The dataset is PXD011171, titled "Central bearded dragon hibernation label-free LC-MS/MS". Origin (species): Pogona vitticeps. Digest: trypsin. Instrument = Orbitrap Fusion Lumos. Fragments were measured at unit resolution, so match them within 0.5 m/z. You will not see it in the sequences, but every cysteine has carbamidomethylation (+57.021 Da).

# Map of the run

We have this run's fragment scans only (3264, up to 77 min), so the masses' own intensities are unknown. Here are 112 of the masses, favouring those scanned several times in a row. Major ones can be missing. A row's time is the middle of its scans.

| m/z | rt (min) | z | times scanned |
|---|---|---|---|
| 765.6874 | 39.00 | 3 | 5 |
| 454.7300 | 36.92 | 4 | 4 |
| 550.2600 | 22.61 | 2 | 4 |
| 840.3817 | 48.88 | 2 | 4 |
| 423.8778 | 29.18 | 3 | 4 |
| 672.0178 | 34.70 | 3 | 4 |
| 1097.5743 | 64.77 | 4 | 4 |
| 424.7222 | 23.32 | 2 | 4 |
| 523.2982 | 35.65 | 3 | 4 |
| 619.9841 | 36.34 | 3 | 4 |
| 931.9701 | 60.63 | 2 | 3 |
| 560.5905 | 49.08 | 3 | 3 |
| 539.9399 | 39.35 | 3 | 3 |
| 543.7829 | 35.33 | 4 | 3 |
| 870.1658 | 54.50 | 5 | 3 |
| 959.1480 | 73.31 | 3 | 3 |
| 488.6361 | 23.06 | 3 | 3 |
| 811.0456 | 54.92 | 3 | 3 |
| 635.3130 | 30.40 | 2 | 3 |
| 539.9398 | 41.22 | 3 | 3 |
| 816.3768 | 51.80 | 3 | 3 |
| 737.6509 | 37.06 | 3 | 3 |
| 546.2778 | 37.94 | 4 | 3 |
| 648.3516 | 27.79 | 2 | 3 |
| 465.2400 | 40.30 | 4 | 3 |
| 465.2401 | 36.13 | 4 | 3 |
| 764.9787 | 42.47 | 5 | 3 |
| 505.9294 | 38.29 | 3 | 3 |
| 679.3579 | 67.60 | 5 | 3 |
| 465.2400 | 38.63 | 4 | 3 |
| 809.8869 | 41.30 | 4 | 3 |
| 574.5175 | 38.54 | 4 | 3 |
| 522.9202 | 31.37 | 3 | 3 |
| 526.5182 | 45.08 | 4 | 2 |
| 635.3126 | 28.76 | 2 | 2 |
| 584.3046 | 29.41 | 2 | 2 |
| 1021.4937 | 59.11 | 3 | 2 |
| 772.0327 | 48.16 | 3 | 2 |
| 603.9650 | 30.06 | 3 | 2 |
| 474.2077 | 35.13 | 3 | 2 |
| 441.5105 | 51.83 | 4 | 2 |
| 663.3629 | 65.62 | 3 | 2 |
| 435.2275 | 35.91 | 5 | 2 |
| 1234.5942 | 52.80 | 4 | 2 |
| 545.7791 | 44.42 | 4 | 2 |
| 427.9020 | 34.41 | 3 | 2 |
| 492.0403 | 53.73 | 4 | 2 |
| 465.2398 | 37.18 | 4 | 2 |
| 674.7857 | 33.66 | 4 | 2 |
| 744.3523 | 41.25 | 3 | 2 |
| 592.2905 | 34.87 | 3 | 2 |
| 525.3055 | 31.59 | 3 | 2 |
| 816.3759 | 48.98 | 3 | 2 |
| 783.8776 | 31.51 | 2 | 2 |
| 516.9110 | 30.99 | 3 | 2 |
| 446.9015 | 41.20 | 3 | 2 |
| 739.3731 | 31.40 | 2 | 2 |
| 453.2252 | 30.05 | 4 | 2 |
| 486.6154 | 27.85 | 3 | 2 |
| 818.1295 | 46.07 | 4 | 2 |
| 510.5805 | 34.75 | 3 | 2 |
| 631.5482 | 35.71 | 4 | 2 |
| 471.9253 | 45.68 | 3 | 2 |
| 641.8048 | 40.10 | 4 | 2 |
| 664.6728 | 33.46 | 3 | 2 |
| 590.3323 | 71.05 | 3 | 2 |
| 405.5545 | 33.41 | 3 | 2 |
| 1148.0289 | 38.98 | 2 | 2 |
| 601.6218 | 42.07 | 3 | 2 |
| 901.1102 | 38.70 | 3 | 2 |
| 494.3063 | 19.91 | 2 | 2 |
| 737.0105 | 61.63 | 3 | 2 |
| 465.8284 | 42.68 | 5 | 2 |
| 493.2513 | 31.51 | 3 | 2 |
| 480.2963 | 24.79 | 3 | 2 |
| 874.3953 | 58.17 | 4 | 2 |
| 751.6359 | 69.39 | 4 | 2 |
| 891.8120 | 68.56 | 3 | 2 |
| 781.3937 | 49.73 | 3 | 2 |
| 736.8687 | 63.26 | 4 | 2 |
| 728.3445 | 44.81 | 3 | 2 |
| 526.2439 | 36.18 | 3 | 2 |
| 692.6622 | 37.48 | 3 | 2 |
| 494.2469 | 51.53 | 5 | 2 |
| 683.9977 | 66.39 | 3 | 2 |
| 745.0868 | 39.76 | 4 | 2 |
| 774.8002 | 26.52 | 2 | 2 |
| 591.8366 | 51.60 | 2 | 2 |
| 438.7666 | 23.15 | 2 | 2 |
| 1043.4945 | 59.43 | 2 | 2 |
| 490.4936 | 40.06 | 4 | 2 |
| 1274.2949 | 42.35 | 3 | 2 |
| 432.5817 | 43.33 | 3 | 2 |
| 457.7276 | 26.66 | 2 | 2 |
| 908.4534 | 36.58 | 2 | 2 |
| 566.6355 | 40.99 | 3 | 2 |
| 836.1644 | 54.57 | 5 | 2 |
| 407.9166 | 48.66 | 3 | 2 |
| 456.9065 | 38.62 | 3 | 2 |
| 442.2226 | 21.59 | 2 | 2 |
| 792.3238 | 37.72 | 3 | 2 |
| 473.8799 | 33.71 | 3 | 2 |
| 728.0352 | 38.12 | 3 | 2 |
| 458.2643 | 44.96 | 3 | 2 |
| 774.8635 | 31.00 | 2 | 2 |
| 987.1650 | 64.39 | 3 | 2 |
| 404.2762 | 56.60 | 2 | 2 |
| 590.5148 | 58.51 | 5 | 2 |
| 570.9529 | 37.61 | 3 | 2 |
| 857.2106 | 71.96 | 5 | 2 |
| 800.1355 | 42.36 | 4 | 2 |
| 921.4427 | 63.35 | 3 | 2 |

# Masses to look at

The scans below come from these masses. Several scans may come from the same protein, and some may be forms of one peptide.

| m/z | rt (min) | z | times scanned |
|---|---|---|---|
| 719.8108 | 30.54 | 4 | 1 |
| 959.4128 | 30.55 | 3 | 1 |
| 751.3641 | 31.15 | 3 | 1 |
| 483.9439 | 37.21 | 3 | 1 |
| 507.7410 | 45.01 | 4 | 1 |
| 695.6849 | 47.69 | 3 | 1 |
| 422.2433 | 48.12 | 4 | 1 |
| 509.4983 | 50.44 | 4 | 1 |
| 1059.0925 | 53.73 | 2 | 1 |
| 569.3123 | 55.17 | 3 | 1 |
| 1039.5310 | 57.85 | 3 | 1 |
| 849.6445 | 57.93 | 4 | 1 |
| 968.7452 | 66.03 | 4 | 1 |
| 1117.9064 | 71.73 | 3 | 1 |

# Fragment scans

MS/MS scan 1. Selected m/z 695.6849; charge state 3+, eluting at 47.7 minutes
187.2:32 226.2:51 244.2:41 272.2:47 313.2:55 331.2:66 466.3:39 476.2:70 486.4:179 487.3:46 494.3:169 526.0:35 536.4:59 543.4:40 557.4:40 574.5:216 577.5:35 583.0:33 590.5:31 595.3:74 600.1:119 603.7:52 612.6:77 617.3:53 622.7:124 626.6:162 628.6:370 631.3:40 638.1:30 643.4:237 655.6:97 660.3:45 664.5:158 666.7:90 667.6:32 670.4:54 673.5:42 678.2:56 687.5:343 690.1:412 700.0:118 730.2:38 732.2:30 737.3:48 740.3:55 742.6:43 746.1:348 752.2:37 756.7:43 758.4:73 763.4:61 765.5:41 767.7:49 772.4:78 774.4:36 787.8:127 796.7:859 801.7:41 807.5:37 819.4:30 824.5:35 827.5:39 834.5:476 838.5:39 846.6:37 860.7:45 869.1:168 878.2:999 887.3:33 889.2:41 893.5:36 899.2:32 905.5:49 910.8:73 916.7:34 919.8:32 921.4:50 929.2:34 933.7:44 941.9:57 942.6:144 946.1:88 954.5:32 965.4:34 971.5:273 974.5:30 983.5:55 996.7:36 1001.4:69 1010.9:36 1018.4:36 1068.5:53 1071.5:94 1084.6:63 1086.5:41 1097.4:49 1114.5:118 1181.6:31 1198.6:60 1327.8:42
Marked peaks: y2 272.2; y5 574.5; y6 687.5; y7 834.5; y8 971.5; y8++ 486.4; y9 1084.6; y10 1198.6; y10++ 600.1; y11 1327.8; y11++ 664.5; y12++ 746.1; y13++ 796.7; y14++ 878.2; y15+++ 628.6; y16+++ 666.7; b3 331.2; b4 494.3; b5 595.3; b6 758.4; b7 887.3; b8 1001.4; b9 1114.5; b10++ 626.6; b11++ 700.0; y5-NH3 557.4; y6-NH3 670.4; y11-H2O++ 655.6; y14-H2O++ 869.1; b3-H2O 313.2; b4-H2O 476.2; y15-H2O+++ or y15-NH3+++ 622.7; precursor-H2O+++ 690.1
Call: SDKYTYENLHFLSSKPR, 99%

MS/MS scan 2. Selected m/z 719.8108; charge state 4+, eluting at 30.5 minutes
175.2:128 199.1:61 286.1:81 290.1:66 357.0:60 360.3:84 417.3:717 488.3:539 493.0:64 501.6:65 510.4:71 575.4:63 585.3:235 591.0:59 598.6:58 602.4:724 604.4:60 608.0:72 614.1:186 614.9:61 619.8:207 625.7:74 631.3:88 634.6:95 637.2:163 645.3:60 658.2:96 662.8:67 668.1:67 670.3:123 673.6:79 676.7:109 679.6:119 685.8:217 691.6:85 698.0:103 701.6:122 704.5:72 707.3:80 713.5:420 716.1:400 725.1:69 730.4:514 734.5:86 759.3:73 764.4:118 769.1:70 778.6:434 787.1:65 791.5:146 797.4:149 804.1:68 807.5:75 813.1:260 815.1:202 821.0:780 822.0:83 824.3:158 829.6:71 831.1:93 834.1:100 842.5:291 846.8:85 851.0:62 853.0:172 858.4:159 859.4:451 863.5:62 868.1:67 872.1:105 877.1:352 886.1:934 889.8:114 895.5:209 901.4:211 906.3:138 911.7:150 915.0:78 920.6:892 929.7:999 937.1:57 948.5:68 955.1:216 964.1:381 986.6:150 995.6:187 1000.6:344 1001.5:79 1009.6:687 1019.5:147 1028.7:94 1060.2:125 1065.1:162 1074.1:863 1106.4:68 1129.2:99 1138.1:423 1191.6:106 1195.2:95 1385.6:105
Marked peaks: y1 175.2; y3 360.3; y4 417.3; y5 488.3; y6 602.4; y7 730.4; y8 859.4; y9 1019.5; y9++ 510.4; y10 1106.4; y15++ 815.1; b6 604.4; b9 948.5; b12 1191.6; b14 1385.6; b16++ 778.6; b18++ 886.1; b19++ 929.7; b20++ 1009.6; b21++ 1074.1; b22++ 1138.1; b23++ 1195.2; b24+++ 821.0; y6-NH3 585.3; b17-H2O++ 813.1; b18-H2O++ 877.1; b19-H2O++ 920.6; b20-H2O++ 1000.6; b21-H2O++ 1065.1; b22-H2O++ 1129.2; b3-H2O or y2-NH3 286.1; b27+++ or y26+++ 901.4
Call: SSESGRQESGGEGHGLSQSCEQNAGGQR, 99%

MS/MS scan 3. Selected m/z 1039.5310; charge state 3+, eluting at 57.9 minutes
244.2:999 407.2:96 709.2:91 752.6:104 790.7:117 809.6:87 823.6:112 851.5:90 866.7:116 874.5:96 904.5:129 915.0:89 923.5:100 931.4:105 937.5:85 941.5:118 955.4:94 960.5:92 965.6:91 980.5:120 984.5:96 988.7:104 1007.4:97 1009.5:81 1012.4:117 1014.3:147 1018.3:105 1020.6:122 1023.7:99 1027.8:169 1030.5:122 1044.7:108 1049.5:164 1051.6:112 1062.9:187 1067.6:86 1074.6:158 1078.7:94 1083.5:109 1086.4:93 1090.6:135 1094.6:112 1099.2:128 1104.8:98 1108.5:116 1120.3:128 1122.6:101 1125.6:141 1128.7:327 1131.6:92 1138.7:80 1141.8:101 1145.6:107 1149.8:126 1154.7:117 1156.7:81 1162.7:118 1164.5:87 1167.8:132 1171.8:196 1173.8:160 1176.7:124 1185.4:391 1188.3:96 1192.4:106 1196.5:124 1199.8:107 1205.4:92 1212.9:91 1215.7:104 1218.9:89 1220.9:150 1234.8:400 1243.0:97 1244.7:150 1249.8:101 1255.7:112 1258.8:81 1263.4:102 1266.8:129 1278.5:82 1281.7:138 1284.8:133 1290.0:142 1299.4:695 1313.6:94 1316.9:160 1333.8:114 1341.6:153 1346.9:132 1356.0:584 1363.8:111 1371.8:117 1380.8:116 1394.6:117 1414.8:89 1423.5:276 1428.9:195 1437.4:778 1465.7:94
Marked peaks: y2 244.2; y3 407.2; y21++ 1078.7; b8 904.5; b10 1074.6; b11 1173.8; b12 1244.7; b16++ 809.6; b21++ 1027.8; b23++ 1128.7; b24++ 1185.4; b25++ 1234.8; b26++ 1299.4; b27++ 1356.0; b28++ 1437.4; b11-NH3 1156.7; b18++ or b26+++ 866.7
Call: LKKEGGQYGLVAACAAGGQGHAMLVELYPQ, 99%

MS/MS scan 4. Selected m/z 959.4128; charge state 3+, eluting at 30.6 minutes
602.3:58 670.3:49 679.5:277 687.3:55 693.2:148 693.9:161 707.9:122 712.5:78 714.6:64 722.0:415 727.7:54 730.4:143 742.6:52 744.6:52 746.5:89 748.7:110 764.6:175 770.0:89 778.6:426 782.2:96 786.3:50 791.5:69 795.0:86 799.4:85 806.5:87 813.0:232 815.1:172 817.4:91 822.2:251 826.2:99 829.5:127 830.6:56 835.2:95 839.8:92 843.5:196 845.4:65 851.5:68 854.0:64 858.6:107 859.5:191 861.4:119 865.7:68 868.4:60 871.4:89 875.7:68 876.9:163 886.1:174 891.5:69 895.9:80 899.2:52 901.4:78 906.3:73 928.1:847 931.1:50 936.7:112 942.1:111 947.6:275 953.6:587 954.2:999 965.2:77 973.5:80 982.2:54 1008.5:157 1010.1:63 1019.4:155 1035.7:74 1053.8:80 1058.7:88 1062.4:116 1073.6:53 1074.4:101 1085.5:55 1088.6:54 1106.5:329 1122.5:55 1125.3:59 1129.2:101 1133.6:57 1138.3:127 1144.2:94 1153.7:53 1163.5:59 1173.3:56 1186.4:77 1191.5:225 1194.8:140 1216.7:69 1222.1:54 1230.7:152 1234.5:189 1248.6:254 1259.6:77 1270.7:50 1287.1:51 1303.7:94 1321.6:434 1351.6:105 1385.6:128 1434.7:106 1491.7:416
The same neutral mass as scan 2, at another charge and at about the same time. Recurring here: that scan's b21++, b22++, y6, y7, y8, y9, y10 and y15++.
Marked peaks: y6 602.3; y7 730.4; y8 859.5; y9 1019.4; y10 1106.5; y11 1234.5; y12 1321.6; y13 1434.7; y14 1491.7; y14++ 746.5; y15++ 815.1; y16++ 843.5; y18++ 936.7; y20++ 1008.5; y25++ 1287.1; b8 861.4; b11 1062.4; b12 1191.5; b13 1248.6; b14 1385.6; b14++ 693.2; b15++ 722.0; b16++ 778.6; b17++ 822.2; b18++ 886.1; b21++ 1074.4; b22++ 1138.3; b24++ 1230.7; b17-H2O++ 813.0; b18-H2O++ 876.9; a12 1163.5; y26++ or b27++ 1351.6; precursor-H2O+++ 953.6
Call: SSESGRQESGGEGHGLSQSCEQNAGGQR, 99%

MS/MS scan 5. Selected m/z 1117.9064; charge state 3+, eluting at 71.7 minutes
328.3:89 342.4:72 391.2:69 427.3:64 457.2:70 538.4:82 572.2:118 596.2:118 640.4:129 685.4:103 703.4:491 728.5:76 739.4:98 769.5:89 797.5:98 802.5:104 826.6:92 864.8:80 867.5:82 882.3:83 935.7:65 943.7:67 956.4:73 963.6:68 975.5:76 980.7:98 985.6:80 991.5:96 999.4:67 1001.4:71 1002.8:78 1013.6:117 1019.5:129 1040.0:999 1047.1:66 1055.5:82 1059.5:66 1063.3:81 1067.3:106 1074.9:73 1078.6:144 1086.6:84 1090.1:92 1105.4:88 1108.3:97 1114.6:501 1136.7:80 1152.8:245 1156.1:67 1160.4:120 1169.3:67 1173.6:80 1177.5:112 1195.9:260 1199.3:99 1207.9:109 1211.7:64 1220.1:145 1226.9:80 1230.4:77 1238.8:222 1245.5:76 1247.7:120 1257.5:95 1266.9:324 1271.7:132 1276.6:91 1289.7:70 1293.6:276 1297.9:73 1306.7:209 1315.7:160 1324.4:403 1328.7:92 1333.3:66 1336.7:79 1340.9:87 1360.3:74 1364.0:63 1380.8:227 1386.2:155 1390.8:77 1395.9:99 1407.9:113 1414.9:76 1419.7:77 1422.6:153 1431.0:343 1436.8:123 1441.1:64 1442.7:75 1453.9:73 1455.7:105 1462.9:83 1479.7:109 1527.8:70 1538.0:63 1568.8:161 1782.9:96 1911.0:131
Marked peaks: y6 703.4; y7 802.5; b9 1001.4; b11 1211.7; b13 1455.7; b13++ 728.5; b14 1568.8; b16 1782.9; b17 1911.0; b19++ 1055.5; b21++ 1169.3; y6-H2O 685.4; b12-H2O 1306.7; b15-H2O++ 826.6; b23-H2O++ 1266.9; a10 1086.6; y10 or b10 1114.6
Call: TPKGWTSENIPIMITIQPTEVNVVPETEDL, 90%

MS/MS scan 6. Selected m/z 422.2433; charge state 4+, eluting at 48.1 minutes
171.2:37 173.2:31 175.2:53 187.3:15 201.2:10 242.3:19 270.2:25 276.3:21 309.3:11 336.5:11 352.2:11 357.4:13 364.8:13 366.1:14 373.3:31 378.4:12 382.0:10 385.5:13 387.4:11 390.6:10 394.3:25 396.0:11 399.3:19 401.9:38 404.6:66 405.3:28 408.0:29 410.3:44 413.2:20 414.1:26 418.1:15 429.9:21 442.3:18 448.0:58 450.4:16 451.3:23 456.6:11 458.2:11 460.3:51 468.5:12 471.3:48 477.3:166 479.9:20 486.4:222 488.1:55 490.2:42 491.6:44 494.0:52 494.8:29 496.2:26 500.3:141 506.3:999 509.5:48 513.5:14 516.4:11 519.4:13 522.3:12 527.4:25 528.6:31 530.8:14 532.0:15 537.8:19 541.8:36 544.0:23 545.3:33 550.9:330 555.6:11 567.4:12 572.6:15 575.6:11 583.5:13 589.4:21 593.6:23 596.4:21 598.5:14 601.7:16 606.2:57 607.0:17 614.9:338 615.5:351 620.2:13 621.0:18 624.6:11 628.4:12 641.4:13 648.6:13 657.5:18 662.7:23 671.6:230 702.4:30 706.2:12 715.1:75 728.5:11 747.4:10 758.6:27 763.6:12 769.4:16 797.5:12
Marked peaks: y1 175.2; y2 276.3; y3 373.3; y4 460.3; y5 589.4; y6 702.4; y7++ 429.9; y8++ 486.4; y9++ 550.9; y10++ 614.9; y11++ 671.6; y13++ 758.6; y13+++ 506.3; b2 171.2; y12+++ or y8-H2O++ 477.3; y13-H2O+++ or y13-NH3+++ 500.3
Call: GLSSIKELRLESPTR, 99%

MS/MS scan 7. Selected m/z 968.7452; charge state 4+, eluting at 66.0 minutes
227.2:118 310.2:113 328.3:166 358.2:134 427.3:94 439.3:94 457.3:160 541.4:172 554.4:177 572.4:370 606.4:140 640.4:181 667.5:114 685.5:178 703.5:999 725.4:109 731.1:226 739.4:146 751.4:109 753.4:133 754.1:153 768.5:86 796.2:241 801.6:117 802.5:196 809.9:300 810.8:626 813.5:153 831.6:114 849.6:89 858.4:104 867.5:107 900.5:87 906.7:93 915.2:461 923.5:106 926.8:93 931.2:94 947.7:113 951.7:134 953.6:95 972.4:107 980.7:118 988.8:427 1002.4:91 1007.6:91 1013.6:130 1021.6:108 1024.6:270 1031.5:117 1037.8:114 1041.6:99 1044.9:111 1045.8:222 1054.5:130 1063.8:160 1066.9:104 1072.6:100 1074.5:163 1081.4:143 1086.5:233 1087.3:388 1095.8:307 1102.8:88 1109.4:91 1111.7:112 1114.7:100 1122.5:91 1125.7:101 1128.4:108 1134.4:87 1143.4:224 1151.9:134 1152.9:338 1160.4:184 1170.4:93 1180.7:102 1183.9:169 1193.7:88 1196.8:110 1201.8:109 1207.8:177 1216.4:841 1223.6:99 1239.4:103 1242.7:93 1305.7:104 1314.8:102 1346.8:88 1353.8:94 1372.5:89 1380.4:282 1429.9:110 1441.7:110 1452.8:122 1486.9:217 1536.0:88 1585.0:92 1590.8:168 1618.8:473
Marked peaks: y7 802.5; y10 1114.7; y13 1441.7; b7 831.6; b9 1074.5; b14 1618.8; b16++ 915.2; b17++ 988.8; b19++ 1095.8; b21++ 1216.4; b27++ 1536.0; y3-H2O 358.2; b7-H2O 813.5; b20-H2O++ 1143.4; y5 or b5 606.4; b6-H2O or y6-H2O 685.5; y6 or b6 703.5
Call: SFNRTPKGWTSENIPIM(+15.99)ITIQPTEVNVVPETEDL, 99%

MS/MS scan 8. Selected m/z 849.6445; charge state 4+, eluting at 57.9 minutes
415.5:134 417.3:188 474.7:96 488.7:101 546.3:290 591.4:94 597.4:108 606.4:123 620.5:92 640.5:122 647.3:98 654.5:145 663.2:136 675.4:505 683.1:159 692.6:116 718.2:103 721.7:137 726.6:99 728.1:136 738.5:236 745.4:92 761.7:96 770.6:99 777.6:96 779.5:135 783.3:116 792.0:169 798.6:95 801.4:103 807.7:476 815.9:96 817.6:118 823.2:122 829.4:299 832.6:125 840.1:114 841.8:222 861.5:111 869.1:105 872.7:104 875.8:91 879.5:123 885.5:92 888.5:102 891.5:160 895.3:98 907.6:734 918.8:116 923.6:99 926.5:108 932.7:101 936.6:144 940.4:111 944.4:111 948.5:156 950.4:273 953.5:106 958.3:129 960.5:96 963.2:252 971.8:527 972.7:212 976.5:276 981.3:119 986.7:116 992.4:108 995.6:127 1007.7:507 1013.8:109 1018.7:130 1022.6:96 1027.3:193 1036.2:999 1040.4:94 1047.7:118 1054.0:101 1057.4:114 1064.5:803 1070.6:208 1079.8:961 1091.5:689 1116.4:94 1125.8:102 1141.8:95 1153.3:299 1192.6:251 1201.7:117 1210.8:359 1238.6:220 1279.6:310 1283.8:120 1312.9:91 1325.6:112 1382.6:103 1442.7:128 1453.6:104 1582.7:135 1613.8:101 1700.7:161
Marked peaks: y3 417.3; y5 591.4; y6 738.5; y8 950.4; y10 1064.5; y11 1192.6; y12 1279.6; y12++ 640.5; y13 1442.7; y15 1613.8; y15++ 807.7; y16 1700.7; y17++ 907.6; y18++ 971.8; y20++ 1036.2; y21++ 1079.8; y22++ 1153.3; y23++ 1210.8; y25++ 1312.9; b5 675.4; b7 829.4; b7++ 415.5; b8 976.5; b9 1091.5; b9++ 546.3; b10 1238.6; b11 1325.6; b12 1382.6; b13 1453.6; b14 1582.7; b14++ 792.0; a5 647.3; a8 948.5; y19++ or y9 1007.7
Call: FQRENPGFDFSGAEISGNYSKGGPDFSSLER, 99%

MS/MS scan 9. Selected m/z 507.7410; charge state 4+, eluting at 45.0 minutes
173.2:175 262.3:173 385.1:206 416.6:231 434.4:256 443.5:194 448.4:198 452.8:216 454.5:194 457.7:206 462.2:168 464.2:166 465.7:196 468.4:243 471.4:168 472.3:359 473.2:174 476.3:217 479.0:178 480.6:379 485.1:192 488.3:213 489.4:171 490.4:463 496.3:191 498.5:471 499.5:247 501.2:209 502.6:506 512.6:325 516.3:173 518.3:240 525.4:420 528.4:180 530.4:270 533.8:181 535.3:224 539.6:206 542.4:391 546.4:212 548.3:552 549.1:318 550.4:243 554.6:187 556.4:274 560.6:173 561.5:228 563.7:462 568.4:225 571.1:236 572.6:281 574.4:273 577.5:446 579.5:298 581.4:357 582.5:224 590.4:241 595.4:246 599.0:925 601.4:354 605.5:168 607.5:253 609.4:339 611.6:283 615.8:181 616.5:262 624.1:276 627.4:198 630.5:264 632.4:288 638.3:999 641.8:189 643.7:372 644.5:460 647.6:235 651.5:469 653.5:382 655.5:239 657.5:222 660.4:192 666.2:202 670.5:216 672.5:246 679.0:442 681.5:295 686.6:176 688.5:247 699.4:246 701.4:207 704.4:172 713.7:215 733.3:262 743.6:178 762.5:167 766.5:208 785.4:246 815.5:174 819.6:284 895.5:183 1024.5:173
Marked peaks: y4 525.4; y5 653.5; y6 766.5; y7 895.5; y8 1024.5; y8++ 512.6; y9++ 548.3; y10++ 599.0; y11++ 679.0; y16+++ 643.7; b6 672.5; b9++ 502.6; b12++ 688.5; y12++ or b13-H2O++ 743.6
Call: VKEGEECTAEEIKAFCK, 99%

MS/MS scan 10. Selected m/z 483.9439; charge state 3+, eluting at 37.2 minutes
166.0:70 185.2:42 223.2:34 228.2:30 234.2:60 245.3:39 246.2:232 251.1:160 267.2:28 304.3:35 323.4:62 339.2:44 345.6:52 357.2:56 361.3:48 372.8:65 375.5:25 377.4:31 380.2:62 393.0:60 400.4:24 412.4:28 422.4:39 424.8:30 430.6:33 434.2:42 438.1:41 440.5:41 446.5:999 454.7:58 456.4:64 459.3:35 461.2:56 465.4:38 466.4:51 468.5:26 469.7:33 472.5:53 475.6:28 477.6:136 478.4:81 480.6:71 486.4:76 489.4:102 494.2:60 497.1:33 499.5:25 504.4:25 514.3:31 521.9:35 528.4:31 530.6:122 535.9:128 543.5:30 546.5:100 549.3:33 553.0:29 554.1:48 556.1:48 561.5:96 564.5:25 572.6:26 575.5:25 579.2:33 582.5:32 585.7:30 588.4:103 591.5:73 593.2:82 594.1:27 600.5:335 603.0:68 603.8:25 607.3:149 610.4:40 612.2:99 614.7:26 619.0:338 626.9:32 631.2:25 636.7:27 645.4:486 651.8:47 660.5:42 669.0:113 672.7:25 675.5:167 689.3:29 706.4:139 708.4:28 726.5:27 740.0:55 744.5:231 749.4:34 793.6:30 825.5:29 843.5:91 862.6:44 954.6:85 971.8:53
Marked peaks: y2 246.2; y3 361.3; y4 489.4; y5 588.4; y6 645.4; y7 744.5; y7++ 372.8; y8 843.5; y10++ 535.9; y11++ 600.5; y12++ 669.0; y12+++ 446.5; b2 251.1; b3 380.2; b5 607.3; b6 706.4; b8 862.6; y9-NH3 954.6; a2 223.2
Call: IHEVQVVGVKDAR, 99%

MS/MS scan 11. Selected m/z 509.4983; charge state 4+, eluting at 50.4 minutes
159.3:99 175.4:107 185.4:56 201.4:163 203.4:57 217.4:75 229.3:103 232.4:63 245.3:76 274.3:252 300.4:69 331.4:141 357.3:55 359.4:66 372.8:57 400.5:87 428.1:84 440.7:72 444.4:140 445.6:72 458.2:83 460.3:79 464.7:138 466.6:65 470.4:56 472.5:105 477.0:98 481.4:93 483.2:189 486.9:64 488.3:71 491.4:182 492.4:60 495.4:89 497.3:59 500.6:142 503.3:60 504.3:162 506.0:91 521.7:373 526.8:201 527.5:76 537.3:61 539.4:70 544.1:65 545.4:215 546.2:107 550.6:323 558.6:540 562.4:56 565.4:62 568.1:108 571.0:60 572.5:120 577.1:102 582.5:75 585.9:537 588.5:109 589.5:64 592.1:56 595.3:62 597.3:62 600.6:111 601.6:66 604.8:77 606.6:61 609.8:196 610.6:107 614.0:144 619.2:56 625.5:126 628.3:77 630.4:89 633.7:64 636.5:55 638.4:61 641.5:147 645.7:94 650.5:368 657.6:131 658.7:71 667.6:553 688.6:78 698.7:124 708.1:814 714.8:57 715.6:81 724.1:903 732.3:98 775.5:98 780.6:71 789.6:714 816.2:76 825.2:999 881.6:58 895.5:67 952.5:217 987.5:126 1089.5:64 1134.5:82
Marked peaks: y1 175.4; y2 232.4; y3 331.4; y4 444.4; y5 572.5; y7 895.5; y8 952.5; y8++ 477.0; y9++ 545.4; y11++ 667.6; y12++ 724.1; y12+++ 483.2; y13++ 789.6; y14++ 825.2; y14+++ 550.6; y15++ 881.6; y17+++ 645.7; b2 159.3; b3 274.3; b5 458.2; b11++ 571.0; b13++ or y6 732.3
Call: TGDIAMLDEHGYCKIVGR, 99%

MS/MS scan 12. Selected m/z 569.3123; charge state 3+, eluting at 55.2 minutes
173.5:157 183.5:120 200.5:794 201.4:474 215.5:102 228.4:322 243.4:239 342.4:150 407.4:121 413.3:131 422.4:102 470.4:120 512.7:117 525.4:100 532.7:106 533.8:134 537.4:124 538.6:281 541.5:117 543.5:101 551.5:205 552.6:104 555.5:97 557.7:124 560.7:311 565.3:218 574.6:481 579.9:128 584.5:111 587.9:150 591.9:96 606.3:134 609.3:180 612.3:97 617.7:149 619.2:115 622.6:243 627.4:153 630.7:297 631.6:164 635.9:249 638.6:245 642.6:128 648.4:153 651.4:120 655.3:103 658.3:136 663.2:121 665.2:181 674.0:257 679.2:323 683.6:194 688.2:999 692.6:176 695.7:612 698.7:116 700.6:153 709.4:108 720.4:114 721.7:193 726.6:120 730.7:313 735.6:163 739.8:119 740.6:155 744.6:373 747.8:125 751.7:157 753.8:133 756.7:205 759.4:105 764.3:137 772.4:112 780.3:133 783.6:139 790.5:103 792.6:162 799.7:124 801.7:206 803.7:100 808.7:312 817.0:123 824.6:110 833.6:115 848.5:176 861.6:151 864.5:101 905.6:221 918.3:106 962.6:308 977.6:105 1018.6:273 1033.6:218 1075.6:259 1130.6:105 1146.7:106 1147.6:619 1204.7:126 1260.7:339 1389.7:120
Marked peaks: y5 574.6; y8 801.7; y12++ 619.2; b2 228.4; b3 342.4; b4 413.3; b5 470.4; b8 792.6; b9 905.6; b10 962.6; b11 1075.6; b11++ 538.6; b14++ 688.2; b16++ 808.7; b14-H2O++ 679.2; a2 200.5; y7 or b15++ 744.6
Call: NINAGGHKLGLGLELEA, 98%

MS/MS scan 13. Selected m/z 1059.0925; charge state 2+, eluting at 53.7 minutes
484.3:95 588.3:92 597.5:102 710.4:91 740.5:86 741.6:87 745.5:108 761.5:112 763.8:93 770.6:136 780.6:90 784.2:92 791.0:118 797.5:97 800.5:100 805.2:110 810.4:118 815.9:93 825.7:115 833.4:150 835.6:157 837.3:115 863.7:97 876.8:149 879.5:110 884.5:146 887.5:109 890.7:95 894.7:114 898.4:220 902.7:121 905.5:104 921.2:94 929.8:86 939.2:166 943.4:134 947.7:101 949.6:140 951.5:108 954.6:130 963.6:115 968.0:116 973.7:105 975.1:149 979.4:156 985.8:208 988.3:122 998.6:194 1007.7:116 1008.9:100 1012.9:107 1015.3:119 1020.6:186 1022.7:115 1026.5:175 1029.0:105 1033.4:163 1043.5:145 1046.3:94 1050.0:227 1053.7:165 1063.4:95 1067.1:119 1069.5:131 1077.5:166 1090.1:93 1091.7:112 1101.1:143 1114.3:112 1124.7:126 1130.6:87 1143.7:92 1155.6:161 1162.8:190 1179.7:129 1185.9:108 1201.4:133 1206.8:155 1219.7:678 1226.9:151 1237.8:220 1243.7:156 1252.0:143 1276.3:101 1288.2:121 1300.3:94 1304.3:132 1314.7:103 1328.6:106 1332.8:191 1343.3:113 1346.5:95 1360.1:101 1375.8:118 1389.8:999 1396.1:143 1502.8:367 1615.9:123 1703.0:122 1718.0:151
Marked peaks: y7 770.6; y10 1162.8; y11 1219.7; y12 1332.8; y13 1389.8; y14 1502.8; y15 1615.9; y16 1703.0; b16 1718.0; y12-H2O 1314.7; b5-H2O 484.3; b7-H2O 710.4; b9 or y8 898.4
Call: VNNSSLIGIGYTQTLRPGVK, 99%

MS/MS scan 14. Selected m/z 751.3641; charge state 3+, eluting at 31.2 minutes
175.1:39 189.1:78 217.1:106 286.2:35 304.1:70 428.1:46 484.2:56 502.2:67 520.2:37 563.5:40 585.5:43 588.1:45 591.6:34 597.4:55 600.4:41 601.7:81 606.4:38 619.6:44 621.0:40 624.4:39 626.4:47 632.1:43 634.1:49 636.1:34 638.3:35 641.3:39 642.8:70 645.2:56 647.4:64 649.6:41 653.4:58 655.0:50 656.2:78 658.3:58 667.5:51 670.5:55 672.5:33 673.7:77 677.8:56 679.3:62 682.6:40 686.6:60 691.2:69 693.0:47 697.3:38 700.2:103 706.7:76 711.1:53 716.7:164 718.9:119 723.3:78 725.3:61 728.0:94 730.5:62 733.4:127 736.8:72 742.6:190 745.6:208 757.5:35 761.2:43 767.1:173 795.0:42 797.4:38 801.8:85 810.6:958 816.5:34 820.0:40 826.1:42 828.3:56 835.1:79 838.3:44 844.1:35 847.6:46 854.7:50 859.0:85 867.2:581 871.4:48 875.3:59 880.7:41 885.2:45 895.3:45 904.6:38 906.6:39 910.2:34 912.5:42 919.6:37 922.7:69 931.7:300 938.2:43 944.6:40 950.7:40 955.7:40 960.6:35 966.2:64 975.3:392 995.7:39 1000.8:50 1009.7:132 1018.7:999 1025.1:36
Marked peaks: y1 175.1; y10++ 601.7; y12++ 716.7; y13++ 767.1; y14++ 810.6; y15++ 867.2; y16++ 931.7; y17++ 975.3; y18++ 1018.7; b2 217.1; b3 304.1; b5 520.2; y18-H2O++ 1009.7; y14-H2O++ or y14-NH3++ 801.8; precursor-H2O+++ 745.6
Call: SESSEISTTESNQSTPQKRR, 99%

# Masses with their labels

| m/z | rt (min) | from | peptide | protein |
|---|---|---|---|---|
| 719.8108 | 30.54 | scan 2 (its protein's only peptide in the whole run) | SSESGRQESGGEGHGLSQSCEQNAGGQR | LIMD1 (rests on one peptide) |
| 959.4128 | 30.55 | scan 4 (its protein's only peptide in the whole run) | SSESGRQESGGEGHGLSQSCEQNAGGQR | LIMD1 (rests on one peptide) |
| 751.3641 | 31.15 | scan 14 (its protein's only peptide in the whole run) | SESSEISTTESNQSTPQKRR | PDS5B (rests on one peptide) |
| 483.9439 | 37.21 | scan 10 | IHEVQVVGVKDAR | ACSF2 |
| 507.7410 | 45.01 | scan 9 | VKEGEECTAEEIKAFCK | ACSF2 |
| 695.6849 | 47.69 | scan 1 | SDKYTYENLHFLSSKPR | MYOZ2 |
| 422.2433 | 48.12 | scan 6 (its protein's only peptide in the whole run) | GLSSIKELRLESPTR | SGCG (rests on one peptide) |
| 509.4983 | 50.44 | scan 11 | TGDIAMLDEHGYCKIVGR | ACSF2 |
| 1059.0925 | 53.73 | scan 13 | VNNSSLIGIGYTQTLRPGVK | VDAC2 |
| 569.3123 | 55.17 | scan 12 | NINAGGHKLGLGLELEA | VDAC2 |
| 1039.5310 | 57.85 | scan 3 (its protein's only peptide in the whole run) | LKKEGGQYGLVAACAAGGQGHAMLVELYPQ | HADHB (rests on one peptide) |
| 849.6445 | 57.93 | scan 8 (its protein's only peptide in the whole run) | FQRENPGFDFSGAEISGNYSKGGPDFSSLER | NUDCD2 (rests on one peptide) |
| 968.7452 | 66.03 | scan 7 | SFNRTPKGWTSENIPIM(+15.99)ITIQPTEVNVVPETEDL | MYOZ2 |
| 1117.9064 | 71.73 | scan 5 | TPKGWTSENIPIMITIQPTEVNVVPETEDL | MYOZ2 |

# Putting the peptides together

- Scans 1, 5 and 7: 3 peptides of Myozenin-2 (MYOZ2, A0A6J0STT9). These scans cover residues 68-84 and 234-267 of its 267 residues.
- Scans 9, 10 and 11: 3 peptides of Medium-chain acyl-CoA ligase ACSF2, mitochondrial (ACSF2, A0ABM5FMT7). These scans cover residues 530-547, 574-586 and 597-613 of its 654 residues.
- Scans 12 and 13: 2 peptides of Non-selective voltage-gated ion channel VDAC2 (VDAC2, A0A6J0TT98). These scans cover residues 274-293 and 304-320 of its 320 residues.